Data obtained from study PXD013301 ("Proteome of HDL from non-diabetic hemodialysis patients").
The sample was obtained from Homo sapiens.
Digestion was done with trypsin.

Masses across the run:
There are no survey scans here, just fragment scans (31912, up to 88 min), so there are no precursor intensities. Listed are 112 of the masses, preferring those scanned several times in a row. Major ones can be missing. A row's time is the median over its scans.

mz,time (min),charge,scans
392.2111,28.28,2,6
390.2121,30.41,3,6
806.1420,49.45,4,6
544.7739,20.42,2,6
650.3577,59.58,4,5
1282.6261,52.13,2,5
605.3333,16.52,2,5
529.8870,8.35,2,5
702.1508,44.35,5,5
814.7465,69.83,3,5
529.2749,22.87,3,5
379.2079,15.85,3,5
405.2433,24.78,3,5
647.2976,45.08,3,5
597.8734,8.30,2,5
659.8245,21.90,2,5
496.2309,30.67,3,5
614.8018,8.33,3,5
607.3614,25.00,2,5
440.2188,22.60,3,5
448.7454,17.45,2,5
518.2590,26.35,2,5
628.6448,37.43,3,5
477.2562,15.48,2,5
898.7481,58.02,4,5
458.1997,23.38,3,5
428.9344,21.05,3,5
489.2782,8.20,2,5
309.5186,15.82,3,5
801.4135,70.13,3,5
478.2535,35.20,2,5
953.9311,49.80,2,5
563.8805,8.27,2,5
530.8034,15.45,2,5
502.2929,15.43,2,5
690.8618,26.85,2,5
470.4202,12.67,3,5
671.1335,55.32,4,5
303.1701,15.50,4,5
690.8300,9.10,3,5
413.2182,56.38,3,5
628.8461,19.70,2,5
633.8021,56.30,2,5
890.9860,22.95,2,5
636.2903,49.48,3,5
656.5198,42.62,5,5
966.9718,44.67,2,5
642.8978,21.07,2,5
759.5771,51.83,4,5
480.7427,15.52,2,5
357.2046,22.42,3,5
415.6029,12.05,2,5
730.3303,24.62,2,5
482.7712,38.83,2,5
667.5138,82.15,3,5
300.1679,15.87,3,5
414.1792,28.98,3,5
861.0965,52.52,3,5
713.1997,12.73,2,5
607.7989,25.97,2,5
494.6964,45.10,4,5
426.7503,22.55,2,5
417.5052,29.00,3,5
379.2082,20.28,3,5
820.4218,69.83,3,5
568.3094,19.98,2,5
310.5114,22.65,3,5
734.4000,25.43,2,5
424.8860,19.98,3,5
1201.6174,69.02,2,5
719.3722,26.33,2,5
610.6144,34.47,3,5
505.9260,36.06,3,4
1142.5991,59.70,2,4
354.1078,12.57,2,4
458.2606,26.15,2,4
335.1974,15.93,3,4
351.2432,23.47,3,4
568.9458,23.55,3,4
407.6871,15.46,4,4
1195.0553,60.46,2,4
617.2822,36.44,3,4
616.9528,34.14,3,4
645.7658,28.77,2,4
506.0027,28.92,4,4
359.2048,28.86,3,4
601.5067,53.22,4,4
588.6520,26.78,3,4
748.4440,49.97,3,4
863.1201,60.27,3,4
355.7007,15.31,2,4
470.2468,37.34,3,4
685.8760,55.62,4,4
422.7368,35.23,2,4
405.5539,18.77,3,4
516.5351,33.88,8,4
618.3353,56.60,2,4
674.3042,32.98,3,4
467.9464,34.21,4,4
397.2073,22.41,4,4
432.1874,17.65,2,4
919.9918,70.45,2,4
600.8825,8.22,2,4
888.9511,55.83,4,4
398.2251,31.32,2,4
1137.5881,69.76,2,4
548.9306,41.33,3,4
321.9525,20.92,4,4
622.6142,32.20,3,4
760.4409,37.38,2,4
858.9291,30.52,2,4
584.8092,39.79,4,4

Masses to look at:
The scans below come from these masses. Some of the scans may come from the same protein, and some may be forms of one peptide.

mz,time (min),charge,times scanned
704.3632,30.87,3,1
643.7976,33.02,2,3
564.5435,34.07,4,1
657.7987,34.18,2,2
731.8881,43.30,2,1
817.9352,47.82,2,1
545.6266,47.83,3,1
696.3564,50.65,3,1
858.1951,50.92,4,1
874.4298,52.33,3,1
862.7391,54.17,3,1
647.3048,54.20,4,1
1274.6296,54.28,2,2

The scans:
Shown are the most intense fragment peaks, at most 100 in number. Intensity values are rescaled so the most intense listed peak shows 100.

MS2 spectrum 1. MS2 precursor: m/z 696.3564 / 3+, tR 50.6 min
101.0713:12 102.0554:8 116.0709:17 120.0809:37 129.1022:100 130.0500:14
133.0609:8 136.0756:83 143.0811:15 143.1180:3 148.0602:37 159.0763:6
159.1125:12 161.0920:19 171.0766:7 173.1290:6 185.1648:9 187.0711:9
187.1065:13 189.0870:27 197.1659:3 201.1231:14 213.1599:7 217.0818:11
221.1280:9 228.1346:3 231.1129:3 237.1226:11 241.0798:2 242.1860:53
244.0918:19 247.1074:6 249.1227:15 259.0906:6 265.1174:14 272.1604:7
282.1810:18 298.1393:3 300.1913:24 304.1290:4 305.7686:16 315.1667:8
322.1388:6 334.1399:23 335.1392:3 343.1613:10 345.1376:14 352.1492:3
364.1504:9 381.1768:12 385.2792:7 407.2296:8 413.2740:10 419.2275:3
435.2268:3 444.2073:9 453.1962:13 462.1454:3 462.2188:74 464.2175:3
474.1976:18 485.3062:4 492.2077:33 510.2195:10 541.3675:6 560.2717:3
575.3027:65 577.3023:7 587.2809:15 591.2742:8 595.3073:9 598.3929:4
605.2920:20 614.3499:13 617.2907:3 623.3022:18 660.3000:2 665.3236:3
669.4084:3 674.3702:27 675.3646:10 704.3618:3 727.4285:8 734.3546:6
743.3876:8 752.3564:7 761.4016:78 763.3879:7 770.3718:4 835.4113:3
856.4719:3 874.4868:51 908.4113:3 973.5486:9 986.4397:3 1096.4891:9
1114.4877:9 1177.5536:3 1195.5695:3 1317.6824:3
Explained peaks:
136.0756  imm. Y
761.4016  y7
462.2188  y4
575.3027  y5
242.1860  internal LK
874.4868  y8
120.0809  imm. F
148.0602  y1
492.2077  b5-H2O
674.3702  y6
189.0870  b2
300.1913  internal VLS
334.1399  b3-H2O
605.2920  b6-H2O
161.0920  a2
244.0918  internal DQ
623.3022  b6
282.1810  internal VLS-H2O
249.1227  internal FT
201.1231  internal LS
265.1174  internal TY
345.1376  internal TDQ
130.0500  y1-H2O
453.1962  b4
187.1065  internal SV
159.1125  internal SV-CO
101.0713  imm. Q
217.0818  internal TD
237.1226  internal TY-CO
413.2740  internal LSVL
343.1613  internal DQV
510.2195  b5
364.1504  internal FTD
221.1280  internal FT-CO
973.5486  y9
444.2073  y4-H2O
595.3073  a6
187.0711  internal GE
1096.4891  b10-H2O
185.1648  internal VL-CO
102.0554  imm. E
315.1667  internal KGE
743.3876  y7-H2O
272.1604  internal TGI
213.1599  internal VL
171.0766  b2-H2O
752.3564  b7-H2O
322.1388  internal YTG
159.0763  internal TG
173.1290  internal LS-CO
247.1074  internal TY-H2O
259.0906  y2-H2O
304.1290  internal YTG-H2O
770.3718  b7
856.4719  y8-H2O
1195.5695  b11-H2O
986.4397  b9
352.1492  b3
228.1346  internal QV
231.1129  internal FT-H2O
1317.6824  y12
419.2275  internal TGIF
Peptide: STYTGIFTDQVLSVLKGEE
Estimated confidence: confident, 99%

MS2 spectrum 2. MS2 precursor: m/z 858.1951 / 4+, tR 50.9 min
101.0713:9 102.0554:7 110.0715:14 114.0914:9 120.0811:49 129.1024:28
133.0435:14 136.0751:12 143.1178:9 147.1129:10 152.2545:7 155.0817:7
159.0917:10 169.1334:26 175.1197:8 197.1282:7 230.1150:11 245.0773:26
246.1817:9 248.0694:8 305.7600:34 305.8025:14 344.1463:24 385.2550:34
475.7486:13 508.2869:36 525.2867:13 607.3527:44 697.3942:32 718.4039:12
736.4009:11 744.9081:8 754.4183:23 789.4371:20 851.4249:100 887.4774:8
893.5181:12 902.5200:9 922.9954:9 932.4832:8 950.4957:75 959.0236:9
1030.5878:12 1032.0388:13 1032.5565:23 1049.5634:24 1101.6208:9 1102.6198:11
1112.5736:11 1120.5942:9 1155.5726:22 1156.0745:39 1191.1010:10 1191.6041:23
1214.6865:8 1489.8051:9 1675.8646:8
Explained peaks:
851.4249  b8
950.4957  b9
120.0811  imm. F
607.3527  b6
1156.0745  b22-H2O^2
508.2869  b5
385.2550  y3
245.0773  internal ED
344.1463  internal VED
1049.5634  b10
1191.6041  b23-H2O^2
1155.5726  y20^2
789.4371  y6
110.0715  imm. H
133.0435  imm. C(cam)
525.2867  b10^2
1032.0388  y18^2
475.7486  b9^2
1030.5878  y8
718.4039  y5
1102.6198  y9 isotope
736.4009  b7
1191.1010  y21^2
159.0917  imm. W
1101.6208  y9
902.5200  y7
922.9954  y16^2
1120.5942  b11
101.0713  imm. Q
1214.6865  y10
887.4774  y15^2
744.9081  y12^2
248.0694  internal SC(cam)
932.4832  b9-H2O
175.1197  y1
102.0554  imm. E
Peptide: HGTLVVEDVVASC(cam)FAAVADHHLAQLAFWPLR
Estimated confidence: confident, 99%

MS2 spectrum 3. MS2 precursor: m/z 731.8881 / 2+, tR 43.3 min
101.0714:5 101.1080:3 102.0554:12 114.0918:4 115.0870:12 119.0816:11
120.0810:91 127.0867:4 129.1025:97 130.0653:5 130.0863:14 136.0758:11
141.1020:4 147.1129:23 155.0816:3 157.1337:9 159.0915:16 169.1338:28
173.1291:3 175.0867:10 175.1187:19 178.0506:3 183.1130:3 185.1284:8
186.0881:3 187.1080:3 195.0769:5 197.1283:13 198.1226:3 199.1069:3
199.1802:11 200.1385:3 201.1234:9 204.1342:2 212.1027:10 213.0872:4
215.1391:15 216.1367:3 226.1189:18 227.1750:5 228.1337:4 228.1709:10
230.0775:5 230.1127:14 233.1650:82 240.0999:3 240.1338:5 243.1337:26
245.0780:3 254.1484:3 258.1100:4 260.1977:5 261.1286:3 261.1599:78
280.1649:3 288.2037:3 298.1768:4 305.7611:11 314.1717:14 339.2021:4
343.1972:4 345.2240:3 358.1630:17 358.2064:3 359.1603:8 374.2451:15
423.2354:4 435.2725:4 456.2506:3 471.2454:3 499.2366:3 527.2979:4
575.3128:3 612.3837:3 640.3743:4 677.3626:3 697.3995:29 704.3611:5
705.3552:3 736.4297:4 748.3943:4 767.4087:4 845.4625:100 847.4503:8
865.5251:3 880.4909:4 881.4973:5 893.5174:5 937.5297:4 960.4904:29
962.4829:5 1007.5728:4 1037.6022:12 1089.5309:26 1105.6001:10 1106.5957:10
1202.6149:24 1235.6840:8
Explained peaks:
845.4625  y7
120.0810  imm. F
233.1650  a2
261.1599  b2
960.4904  y8
243.1337  internal LE
1089.5309  y9
1202.6149  y10
175.1187  y1
358.1630  internal LED
374.2451  b3
215.1391  internal LE-CO
102.0554  imm. E
199.1802  internal LL-CO
101.0714  imm. Q
227.1750  internal LL
435.2725  y3
213.0872  internal DP
423.2354  y7^2
245.0780  internal ED
471.2454  internal LLED
288.2037  y2
186.0881  internal AN
Peptide: FLLEDPANQFLR
Estimated confidence: confident, 99%

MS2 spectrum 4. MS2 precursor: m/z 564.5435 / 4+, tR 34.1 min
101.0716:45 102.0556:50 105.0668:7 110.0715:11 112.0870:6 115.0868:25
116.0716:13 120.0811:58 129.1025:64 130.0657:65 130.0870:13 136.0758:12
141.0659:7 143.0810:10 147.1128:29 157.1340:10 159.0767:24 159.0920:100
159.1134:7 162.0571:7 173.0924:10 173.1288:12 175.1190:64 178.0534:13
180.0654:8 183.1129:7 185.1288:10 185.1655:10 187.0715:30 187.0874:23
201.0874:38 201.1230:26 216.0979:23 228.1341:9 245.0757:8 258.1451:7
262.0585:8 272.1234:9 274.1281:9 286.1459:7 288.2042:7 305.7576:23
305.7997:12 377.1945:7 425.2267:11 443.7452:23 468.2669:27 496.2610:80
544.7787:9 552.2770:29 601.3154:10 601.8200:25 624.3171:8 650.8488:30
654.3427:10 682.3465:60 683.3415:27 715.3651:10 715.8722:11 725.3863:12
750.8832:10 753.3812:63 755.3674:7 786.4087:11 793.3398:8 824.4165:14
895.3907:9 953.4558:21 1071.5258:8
Explained peaks:
159.0920  imm. W
496.2610  b6
175.1190  y1
753.3812  b8
682.3465  b7
102.0556  imm. E
101.0716  imm. Q
650.8488  y11^2
468.2669  a6
601.8200  y10^2 isotope
443.7452  y7^2
953.4558  b10
824.4165  b9
725.3863  a8
715.8722  y12^2 isotope
786.4087  y14^2
425.2267  b5
601.3154  y10^2
750.8832  y13^2
715.3651  y12^2
654.3427  a7
272.1234  internal AAE
544.7787  y9^2
1071.5258  y9-NH3
286.1459  y2-NH3
377.1945  b8^2
112.0870  imm. R-NH3
Peptide: RGPGGAWAAEVISN(deam)ARENIQR isolated at M+2
Estimated confidence: likely, 75%
Lower-ranked matches: RGPGGAWAAEVISNAREN(deam)IQR isolated at M+2 [unlikely, 5%]

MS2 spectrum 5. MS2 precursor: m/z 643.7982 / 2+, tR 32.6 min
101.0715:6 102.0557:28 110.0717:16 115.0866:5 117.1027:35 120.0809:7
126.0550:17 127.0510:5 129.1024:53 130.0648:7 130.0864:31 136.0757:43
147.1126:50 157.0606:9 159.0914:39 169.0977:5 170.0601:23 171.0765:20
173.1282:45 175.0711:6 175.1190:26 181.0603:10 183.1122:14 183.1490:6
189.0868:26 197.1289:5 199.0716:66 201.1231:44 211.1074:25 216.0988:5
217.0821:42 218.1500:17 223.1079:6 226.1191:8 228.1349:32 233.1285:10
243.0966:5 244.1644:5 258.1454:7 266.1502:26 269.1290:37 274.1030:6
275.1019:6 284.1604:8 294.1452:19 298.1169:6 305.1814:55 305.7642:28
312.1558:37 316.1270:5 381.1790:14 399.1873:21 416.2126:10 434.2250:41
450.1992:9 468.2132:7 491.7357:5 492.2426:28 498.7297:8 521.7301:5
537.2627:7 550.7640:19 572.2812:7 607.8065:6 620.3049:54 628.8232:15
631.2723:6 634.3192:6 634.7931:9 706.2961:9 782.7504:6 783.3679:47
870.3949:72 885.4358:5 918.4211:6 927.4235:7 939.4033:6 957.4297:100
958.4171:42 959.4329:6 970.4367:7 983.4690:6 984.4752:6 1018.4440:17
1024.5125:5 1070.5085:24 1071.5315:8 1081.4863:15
Explained peaks:
957.4297  y8
870.3949  y7
199.0716  b2-H2O
305.1814  y3
620.3049  y5
129.1024  y1-H2O
147.1126  y1
783.3679  y6
201.1231  y2-NH3
136.0757  imm. Y
217.0821  b2
434.2250  y4
159.0914  imm. W
312.1558  b3-H2O
130.0864  y1-NH3
102.0557  a1
189.0868  a2
1070.5085  y9
399.1873  b4-H2O
218.1500  y2
416.2126  y4-H2O
157.0606  internal SS-H2O
634.7931  parent-H2O^2
298.1169  internal WE-H2O
175.0711  internal SS
316.1270  internal WE
Peptide: ESLSSYWESAK
Estimated confidence: confident, 99%

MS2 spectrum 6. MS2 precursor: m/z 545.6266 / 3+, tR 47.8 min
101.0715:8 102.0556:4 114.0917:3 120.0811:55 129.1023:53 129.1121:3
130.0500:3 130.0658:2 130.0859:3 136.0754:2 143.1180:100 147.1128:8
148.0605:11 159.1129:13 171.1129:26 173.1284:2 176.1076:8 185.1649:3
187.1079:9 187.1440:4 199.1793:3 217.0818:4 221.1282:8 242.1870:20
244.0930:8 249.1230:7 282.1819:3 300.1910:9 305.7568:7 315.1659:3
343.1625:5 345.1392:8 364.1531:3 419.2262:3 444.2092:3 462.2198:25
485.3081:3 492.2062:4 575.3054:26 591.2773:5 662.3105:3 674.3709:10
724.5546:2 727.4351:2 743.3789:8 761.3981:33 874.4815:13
Compared with scan 1, this peptide measures about 452.19 Da lighter. The peaks in common include that scan's y1, y4, y5, y6 and y7. Shifted by that mass: that scan's b6 to 171.1129 (b2 here).
Explained peaks:
143.1180  a2
120.0811  imm. F
761.3981  y7
171.1129  b2
575.3054  y5
462.2198  y4
242.1870  internal LK
159.1129  internal SV-CO
874.4815  b8
148.0605  y1
674.3709  y6
300.1910  internal VLS
187.1079  internal SV
221.1282  internal FT-CO
743.3789  b7-H2O
345.1392  internal TDQ
244.0930  internal DQ
101.0715  imm. Q
249.1230  internal FT
343.1625  internal DQV
492.2062  internal FTDQ
102.0556  imm. E
217.0818  internal TD
315.1659  internal KGE
662.3105  b6
444.2092  y4-H2O
364.1531  internal FTD
130.0500  y1-H2O
419.2262  b4
282.1819  internal VLS-H2O
Peptide: GIFTDQVLSVLKGEE
Estimated confidence: confident, 99%

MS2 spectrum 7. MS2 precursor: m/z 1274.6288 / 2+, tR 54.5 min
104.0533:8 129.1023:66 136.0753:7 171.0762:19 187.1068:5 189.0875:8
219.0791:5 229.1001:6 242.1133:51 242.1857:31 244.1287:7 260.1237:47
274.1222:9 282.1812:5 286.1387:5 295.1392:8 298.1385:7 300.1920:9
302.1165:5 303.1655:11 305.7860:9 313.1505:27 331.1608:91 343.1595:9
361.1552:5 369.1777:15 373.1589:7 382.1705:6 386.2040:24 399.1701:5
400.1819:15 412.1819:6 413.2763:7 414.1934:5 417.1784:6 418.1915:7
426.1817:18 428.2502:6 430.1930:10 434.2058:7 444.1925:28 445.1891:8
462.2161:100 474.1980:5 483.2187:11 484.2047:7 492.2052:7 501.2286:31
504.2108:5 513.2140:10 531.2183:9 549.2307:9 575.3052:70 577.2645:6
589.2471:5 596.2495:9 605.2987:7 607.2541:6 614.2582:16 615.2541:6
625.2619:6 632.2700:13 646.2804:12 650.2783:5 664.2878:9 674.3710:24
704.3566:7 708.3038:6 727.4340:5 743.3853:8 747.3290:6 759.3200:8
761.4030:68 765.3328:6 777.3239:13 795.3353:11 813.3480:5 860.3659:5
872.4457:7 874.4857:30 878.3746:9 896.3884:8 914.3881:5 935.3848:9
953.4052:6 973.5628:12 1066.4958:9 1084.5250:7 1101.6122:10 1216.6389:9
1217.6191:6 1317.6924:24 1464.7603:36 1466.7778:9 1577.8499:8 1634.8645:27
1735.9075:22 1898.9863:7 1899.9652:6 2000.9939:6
Against scan 1, the neutral mass is about 461.20 Da heavier. Recurring here: scan 1's b2, y4, y5, y6, y7, y8, y9 and y12. Moved by the same mass: scan 1's b3 to 813.3480 (b8 here), b4 to 914.3881 (b9 here).
Explained peaks:
462.2161  y4
331.1608  b4
575.3052  y5
761.4030  y7
242.1133  b3-H2O
260.1237  b3
1464.7603  y13
242.1857  internal LK
874.4857  y8
444.1925  b5-H2O
313.1505  b4-H2O
1634.8645  y15
674.3710  y6
1317.6924  y12
1735.9075  y16
171.0762  b2-H2O
632.2700  b7-H2O
973.5628  y9
303.1655  a4
795.3353  b8-H2O
1101.6122  y10
1216.6389  y11
300.1920  internal VLS
549.2307  b6
531.2183  b6-H2O
1066.4958  b11-H2O
343.1595  internal DQV
274.1222  internal AAM
896.3884  b9-H2O
104.0533  imm. M
189.0875  b2
1577.8499  y14
743.3853  y7-H2O
445.1891  y4-NH3
492.2052  internal FTDQ
136.0753  imm. Y
413.2763  internal LSVL
1898.9863  y17
244.1287  internal TAA
428.2502  internal QVLS
953.4052  b10-H2O
282.1812  internal VLS-H2O
219.0791  internal MS
650.2783  b7
813.3480  b8
187.1068  internal SV
914.3881  b9
361.1552  internal AAMS
Peptide: STAAMSTYTGIFTDQVLSVLKGEE
Estimated confidence: confident, 99%

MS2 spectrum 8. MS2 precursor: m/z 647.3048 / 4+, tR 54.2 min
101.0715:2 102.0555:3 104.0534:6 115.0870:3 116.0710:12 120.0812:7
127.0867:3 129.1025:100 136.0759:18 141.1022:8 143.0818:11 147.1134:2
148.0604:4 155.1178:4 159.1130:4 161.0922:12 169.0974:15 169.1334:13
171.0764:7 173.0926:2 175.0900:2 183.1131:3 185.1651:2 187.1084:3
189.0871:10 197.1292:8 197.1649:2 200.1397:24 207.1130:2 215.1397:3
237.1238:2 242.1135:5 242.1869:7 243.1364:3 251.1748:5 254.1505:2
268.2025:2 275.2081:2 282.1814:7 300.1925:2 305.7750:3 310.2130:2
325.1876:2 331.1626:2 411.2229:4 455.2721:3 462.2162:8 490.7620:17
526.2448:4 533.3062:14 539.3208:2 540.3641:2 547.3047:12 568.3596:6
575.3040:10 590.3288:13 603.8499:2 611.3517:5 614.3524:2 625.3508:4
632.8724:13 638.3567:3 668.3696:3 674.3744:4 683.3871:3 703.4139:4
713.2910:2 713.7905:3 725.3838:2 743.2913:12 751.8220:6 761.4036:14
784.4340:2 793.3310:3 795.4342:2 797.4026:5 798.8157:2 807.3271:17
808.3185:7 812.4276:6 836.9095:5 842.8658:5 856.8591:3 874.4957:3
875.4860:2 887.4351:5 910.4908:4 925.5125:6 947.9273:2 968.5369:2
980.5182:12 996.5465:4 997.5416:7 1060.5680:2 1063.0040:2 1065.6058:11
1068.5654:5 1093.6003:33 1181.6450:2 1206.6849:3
Explained peaks:
136.0759  imm. Y
761.4036  y7
161.0922  a2
189.0871  b2
575.3040  y5
462.2162  y4
120.0812  imm. F
171.0764  b2-H2O
104.0534  imm. M
887.4351  y16^2
836.9095  y15^2
242.1135  b3-H2O
674.3744  y6
148.0604  y1
102.0555  imm. E
874.4957  y8
331.1626  b4
101.0715  imm. Q
1063.0040  y19^2
Peptide: STAAMSTYTGIFTDQVLSVLKGEE, carrying a calcium ion in place of two protons (+37.947 Da) at an undetermined site
Estimated confidence: possible, 40%

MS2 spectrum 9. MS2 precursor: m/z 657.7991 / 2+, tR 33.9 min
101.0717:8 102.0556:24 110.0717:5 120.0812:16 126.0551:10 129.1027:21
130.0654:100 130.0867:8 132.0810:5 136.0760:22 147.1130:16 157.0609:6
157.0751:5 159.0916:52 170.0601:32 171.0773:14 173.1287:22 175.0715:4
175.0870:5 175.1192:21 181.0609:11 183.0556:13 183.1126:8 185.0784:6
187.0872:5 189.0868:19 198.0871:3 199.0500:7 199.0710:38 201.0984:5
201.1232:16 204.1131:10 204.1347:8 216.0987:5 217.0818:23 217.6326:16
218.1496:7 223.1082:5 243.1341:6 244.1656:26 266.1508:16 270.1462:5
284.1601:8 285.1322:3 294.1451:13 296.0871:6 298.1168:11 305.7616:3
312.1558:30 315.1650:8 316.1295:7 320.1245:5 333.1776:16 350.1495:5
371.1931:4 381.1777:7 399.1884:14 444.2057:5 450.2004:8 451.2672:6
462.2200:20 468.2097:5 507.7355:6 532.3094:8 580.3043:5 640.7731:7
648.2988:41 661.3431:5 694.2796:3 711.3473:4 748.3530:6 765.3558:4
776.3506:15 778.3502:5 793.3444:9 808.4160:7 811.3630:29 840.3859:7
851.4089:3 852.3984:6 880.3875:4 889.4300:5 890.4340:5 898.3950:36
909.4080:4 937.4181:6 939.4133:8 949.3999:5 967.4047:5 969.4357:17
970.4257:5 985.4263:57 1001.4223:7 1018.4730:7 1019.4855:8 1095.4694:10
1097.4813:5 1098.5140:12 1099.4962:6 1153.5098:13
Compared with scan 5, this peptide measures about 28.00 Da heavier. Shared peaks include scan 5's b2, y1 and y2. Shifted by that mass: scan 5's y3 to 333.1776, y4 to 462.2200, y5 to 648.2988, y6 to 811.3630, y7 to 898.3950.
Explained peaks:
985.4263  y8
159.0916  imm. W
648.2988  y5
199.0710  b2-H2O
898.3950  y7
312.1558  b3-H2O
811.3630  y6
102.0556  a1
217.0818  b2
136.0760  imm. Y
129.1027  y1-H2O
462.2200  y4
189.0868  a2
333.1776  y3
201.1232  y2-NH3
147.1130  y1
399.1884  b4-H2O
1098.5140  y9
298.1168  internal WE-H2O
315.1650  y3-H2O
130.0867  y1-NH3
316.1295  internal WE
218.1496  y2
157.0609  internal SS-H2O
444.2057  y4-H2O
350.1495  internal YW
880.3875  y7-H2O
175.0715  internal SS
Peptide: ESLSSYWES(fo)AK
Estimated confidence: probable, 90%

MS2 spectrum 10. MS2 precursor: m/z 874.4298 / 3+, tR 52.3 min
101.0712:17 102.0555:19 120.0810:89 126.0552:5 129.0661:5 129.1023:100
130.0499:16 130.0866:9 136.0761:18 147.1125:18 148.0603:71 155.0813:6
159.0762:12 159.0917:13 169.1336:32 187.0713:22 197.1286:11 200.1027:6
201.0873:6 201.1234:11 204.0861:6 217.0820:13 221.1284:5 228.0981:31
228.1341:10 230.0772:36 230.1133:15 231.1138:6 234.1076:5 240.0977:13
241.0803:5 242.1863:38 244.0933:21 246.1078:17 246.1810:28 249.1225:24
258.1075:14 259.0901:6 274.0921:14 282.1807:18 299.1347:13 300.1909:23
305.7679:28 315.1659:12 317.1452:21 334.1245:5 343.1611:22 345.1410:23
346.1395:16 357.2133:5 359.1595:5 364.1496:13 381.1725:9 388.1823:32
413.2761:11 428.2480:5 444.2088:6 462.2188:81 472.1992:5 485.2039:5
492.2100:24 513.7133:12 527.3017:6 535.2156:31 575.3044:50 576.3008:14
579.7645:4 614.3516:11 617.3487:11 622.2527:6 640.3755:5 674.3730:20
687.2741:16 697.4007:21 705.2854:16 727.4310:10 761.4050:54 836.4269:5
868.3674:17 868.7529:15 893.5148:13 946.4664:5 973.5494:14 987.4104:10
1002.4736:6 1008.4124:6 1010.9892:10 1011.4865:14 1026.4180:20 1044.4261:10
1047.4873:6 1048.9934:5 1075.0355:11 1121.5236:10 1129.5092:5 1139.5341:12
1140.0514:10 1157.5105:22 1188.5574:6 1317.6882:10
Against scan 7, this peptide measures about 73.02 Da heavier. Recurring here: that scan's y4, y5, y6, y7, y9 and y12. Shifted by that mass: that scan's b6 to 622.2527, b9 to 987.4104.
Explained peaks:
120.0810  imm. F
462.2188  y4
148.0603  y1
761.4050  y7
575.3044  y5
242.1863  internal LK
388.1823  b4
535.2156  b5
228.0981  b2-H2O
249.1225  internal FT
492.2100  internal FTDQ
300.1909  internal VLS
345.1410  internal TDQ
1157.5105  b11
187.0713  internal GE
343.1611  internal DQV
317.1452  b3
244.0933  internal DQ
1026.4180  b10-H2O
674.3730  y6
102.0555  imm. E
136.0761  imm. Y
282.1807  internal VLS-H2O
101.0712  imm. Q
246.1078  b2
346.1395  internal FTD-H2O
705.2854  b7-H2O
130.0499  y1-H2O
868.7529  parent-NH3^3
973.5494  y9
364.1496  internal FTD
299.1347  b3-H2O
217.0820  internal TD
159.0762  internal TG
315.1659  internal KGE
201.1234  internal LS
413.2761  internal LSVL
1317.6882  y12
987.4104  b9
1044.4261  b10
228.1341  internal QV
259.0901  y2-H2O
622.2527  b6
444.2088  y4-H2O
231.1138  internal FT-H2O
221.1284  internal FT-CO
428.2480  internal QVLS
334.1245  y3
Peptide: (cam)-STAAM(ox)STYTGIFTDQVLSVLKGEE
Estimated confidence: likely, 75%

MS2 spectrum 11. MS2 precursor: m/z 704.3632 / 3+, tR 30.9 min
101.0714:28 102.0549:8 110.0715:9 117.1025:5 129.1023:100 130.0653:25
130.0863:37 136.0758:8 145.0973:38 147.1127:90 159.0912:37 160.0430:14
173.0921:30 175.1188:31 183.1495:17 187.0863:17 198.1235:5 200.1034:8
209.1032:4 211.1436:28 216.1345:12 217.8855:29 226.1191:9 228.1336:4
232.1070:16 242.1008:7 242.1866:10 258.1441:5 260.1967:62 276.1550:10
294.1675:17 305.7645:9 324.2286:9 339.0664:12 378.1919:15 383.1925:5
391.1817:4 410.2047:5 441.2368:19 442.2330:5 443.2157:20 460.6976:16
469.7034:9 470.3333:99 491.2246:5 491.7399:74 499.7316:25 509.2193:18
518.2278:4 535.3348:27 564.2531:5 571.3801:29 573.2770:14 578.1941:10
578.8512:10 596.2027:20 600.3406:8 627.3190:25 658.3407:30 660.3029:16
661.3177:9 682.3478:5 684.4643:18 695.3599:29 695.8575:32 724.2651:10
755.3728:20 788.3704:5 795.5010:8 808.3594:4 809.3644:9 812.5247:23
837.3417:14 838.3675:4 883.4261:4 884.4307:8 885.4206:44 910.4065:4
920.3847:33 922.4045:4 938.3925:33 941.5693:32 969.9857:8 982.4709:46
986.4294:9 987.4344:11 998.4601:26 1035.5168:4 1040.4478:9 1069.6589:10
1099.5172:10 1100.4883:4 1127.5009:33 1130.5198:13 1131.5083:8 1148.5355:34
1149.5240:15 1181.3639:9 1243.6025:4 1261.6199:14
Explained peaks:
129.1023  y1-H2O
147.1127  y1
145.0973  a2
130.0863  y1-NH3
173.0921  b2
658.3407  y6
101.0714  imm. Q
187.0863  y3-H2O^2
216.1345  a3
276.1550  y2
226.1191  b3-H2O
102.0549  imm. E
969.9857  y16^2
136.0758  imm. Y
258.1441  y2-H2O
391.1817  y3
Peptide: TAAQNLYEK(cam)TYLPAVDEK
Estimated confidence: unlikely, 25%
Lower-ranked matches: TAAQNLYE(cam)KTYLPAVDEK [unlikely, 15%]
Too few site-determining ions to place the modification firmly.

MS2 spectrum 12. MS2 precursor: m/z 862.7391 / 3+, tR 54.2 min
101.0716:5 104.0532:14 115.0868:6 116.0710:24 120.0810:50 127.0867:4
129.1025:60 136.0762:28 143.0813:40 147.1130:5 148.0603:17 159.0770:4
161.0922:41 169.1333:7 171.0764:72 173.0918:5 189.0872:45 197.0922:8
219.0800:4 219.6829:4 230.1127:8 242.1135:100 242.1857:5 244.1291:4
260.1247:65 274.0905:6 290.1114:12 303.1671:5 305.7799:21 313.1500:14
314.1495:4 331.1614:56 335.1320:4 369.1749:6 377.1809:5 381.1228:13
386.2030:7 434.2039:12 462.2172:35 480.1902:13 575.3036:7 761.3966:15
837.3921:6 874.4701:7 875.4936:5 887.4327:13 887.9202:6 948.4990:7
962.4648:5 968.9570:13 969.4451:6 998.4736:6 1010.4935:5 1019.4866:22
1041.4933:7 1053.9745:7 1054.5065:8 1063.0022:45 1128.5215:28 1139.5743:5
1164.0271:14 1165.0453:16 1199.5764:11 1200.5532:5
Explained peaks:
242.1135  b3-H2O
171.0764  b2-H2O
260.1247  b3
331.1614  b4
120.0810  imm. F
1063.0022  y19^2
189.0872  b2
161.0922  a2
143.0813  internal AA
462.2172  y4
1128.5215  y20^2
136.0762  imm. Y
1019.4866  y18^2
148.0603  y1
761.3966  y7
104.0532  imm. M
313.1500  b4-H2O
1164.0271  y21^2
968.9570  y17^2
887.4327  y16^2
1199.5764  y22^2
1054.5065  y19-NH3^2
575.3036  y5
115.0868  internal AA-CO
1010.4935  y18-H2O^2
303.1671  a4
242.1857  internal LK
173.0918  internal TA
101.0716  imm. Q
244.1291  internal TAA
219.0800  internal MS
159.0770  internal TG
Peptide: STAAMSTYTGIFTDQVLSVLKGEE and a potassium ion in place of a proton (+37.956 Da), position not fixed by the fragments
Estimated confidence: possible, 40%

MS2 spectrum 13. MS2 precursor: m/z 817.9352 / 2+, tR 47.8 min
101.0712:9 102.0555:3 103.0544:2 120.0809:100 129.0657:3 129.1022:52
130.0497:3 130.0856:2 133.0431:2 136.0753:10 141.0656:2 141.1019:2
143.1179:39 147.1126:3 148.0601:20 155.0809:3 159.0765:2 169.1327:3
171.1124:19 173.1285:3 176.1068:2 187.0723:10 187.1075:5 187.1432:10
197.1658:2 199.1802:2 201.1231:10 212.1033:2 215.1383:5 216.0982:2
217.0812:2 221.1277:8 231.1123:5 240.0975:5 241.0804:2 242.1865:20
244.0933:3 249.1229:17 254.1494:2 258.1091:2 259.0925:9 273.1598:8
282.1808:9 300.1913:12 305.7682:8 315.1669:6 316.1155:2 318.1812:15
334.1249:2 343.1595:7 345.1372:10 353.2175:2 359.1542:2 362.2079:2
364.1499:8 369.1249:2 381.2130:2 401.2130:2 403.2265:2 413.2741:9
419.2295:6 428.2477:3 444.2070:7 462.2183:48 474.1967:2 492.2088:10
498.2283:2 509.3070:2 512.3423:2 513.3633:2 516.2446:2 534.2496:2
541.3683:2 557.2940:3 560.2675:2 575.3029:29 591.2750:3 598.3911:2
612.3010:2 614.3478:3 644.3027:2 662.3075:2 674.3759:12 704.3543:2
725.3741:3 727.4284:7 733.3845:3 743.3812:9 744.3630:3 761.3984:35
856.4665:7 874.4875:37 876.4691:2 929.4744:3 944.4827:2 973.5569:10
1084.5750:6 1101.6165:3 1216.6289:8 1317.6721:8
The same neutral mass as scan 6, in a different charge state and at about the same time. Recurring here: that scan's b2, b4, b6, y1, y4, y5, y6 and y7.
Explained peaks:
120.0809  imm. F
462.2183  y4
143.1179  a2
874.4875  y8
761.3984  y7
575.3029  y5
148.0601  y1
242.1865  internal LK
171.1124  b2
249.1229  internal FT
318.1812  b3
674.3759  y6
300.1913  internal VLS
973.5569  y9
201.1231  internal LS
187.0723  internal GE
492.2088  internal FTDQ
345.1372  internal TDQ
259.0925  y2-H2O
743.3812  b7-H2O
413.2741  internal LSVL
101.0712  imm. Q
282.1808  internal VLS-H2O
1317.6721  y12
1216.6289  y11
364.1499  internal FTD
221.1277  internal FT-CO
856.4665  b8-H2O
343.1595  internal DQV
444.2070  y4-H2O
315.1669  internal KGE
419.2295  b4
1084.5750  y10-NH3
231.1123  internal FT-H2O
187.1075  internal SV
244.0933  internal DQ
102.0555  imm. E
428.2477  internal QVLS
130.0497  y1-H2O
557.2940  y5-H2O
1101.6165  y10
744.3630  b7-NH3
173.1285  internal LS-CO
216.0982  internal DQ-CO
159.0765  internal GE-CO
944.4827  b9-NH3
401.2130  b4-H2O
334.1249  y3
516.2446  b5-H2O
662.3075  b6
362.2079  internal IFT
217.0812  internal TD
316.1155  y3-H2O
534.2496  b5
644.3027  b6-H2O
Peptide: GIFTDQVLSVLKGEE
Estimated confidence: confident, 99%

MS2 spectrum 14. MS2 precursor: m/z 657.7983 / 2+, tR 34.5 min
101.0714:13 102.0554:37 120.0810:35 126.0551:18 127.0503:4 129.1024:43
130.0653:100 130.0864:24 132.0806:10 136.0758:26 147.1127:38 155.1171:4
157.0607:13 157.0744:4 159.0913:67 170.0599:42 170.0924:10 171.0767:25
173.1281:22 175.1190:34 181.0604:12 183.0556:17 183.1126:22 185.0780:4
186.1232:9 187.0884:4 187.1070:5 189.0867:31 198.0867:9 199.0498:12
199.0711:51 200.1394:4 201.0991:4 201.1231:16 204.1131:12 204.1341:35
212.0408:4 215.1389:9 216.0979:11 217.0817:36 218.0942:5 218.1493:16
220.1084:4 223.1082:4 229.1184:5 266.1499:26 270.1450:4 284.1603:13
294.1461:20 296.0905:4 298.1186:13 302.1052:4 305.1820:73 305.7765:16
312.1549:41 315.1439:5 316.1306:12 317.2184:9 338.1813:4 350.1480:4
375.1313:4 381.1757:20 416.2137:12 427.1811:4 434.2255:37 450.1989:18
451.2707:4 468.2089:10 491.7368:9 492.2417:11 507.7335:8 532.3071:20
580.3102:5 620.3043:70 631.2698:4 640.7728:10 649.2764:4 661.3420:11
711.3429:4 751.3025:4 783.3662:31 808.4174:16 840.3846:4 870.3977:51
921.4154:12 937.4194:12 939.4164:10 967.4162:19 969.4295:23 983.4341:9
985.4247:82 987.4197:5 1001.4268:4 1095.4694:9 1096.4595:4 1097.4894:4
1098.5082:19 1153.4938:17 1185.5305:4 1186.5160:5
Same precursor as scan 9. A modification may sit on another residue here, which would move the fragments between the two sites. Shared peaks include that scan's b2, y1, y2, y8 and y9.
Explained peaks:
985.4247  y8
305.1820  y3
620.3043  y5
159.0913  imm. W
870.3977  y7
199.0711  b2-H2O
129.1024  y1-H2O
312.1549  b3-H2O
147.1127  y1
434.2255  y4
102.0554  a1
217.0817  b2
783.3662  y6
189.0867  a2
136.0758  imm. Y
130.0864  y1-NH3
1098.5082  y9
967.4162  y8-H2O
218.1493  y2
201.1231  y2-NH3
298.1186  internal WE-H2O
316.1306  internal WE
416.2137  y4-H2O
229.1184  internal LS(fo)
427.1811  b4-H2O
1185.5305  y10
200.1394  y2-H2O
350.1480  internal YW
649.2764  parent-NH3^2
Peptide: ESLS(fo)SYWESAK
Estimated confidence: probable, 90%

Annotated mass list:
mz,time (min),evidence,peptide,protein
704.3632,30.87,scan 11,TAAQNLYEK(cam)TYLPAVDEK (only a guess),"APOC2, if the peptide is right"
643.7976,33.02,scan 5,ESLSSYWESAK,APOC2
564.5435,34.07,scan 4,RGPGGAWAAEVISN(deam)ARENIQR isolated at M+2 (uncertain),"SAA2, if the peptide is right"
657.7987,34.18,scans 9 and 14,ESLS(fo)SYWESAK,APOC2
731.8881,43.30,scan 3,FLLEDPANQFLR,C3orf85
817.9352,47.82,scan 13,GIFTDQVLSVLKGEE,APOC2
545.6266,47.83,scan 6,GIFTDQVLSVLKGEE,APOC2
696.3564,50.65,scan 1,STYTGIFTDQVLSVLKGEE,APOC2
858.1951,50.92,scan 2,HGTLVVEDVVASC(cam)FAAVADHHLAQLAFWPLR,IHH
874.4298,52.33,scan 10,(cam)-STAAM(ox)STYTGIFTDQVLSVLKGEE (uncertain),"APOC2, if the peptide is right"
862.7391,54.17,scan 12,STAAMSTYTGIFTDQVLSVLKGEE with a potassium ion in place of a proton (+37.956 Da); the site is not settled (only a guess),"APOC2, if the peptide is right"
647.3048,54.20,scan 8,STAAMSTYTGIFTDQVLSVLKGEE + a calcium ion in place of two protons (+37.947 Da) (site open) (only a guess),"APOC2, if the peptide is right"
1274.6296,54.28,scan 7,STAAMSTYTGIFTDQVLSVLKGEE,APOC2

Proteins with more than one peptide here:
- Scans 1, 5, 6, 7, 9, 13 and 14: 4 peptides of Apolipoprotein C-II (APOC2, P02655). These scans cover residues 42-52 and 78-101 of its 101 residues. Scans 8, 10, 11 and 12 may belong here too.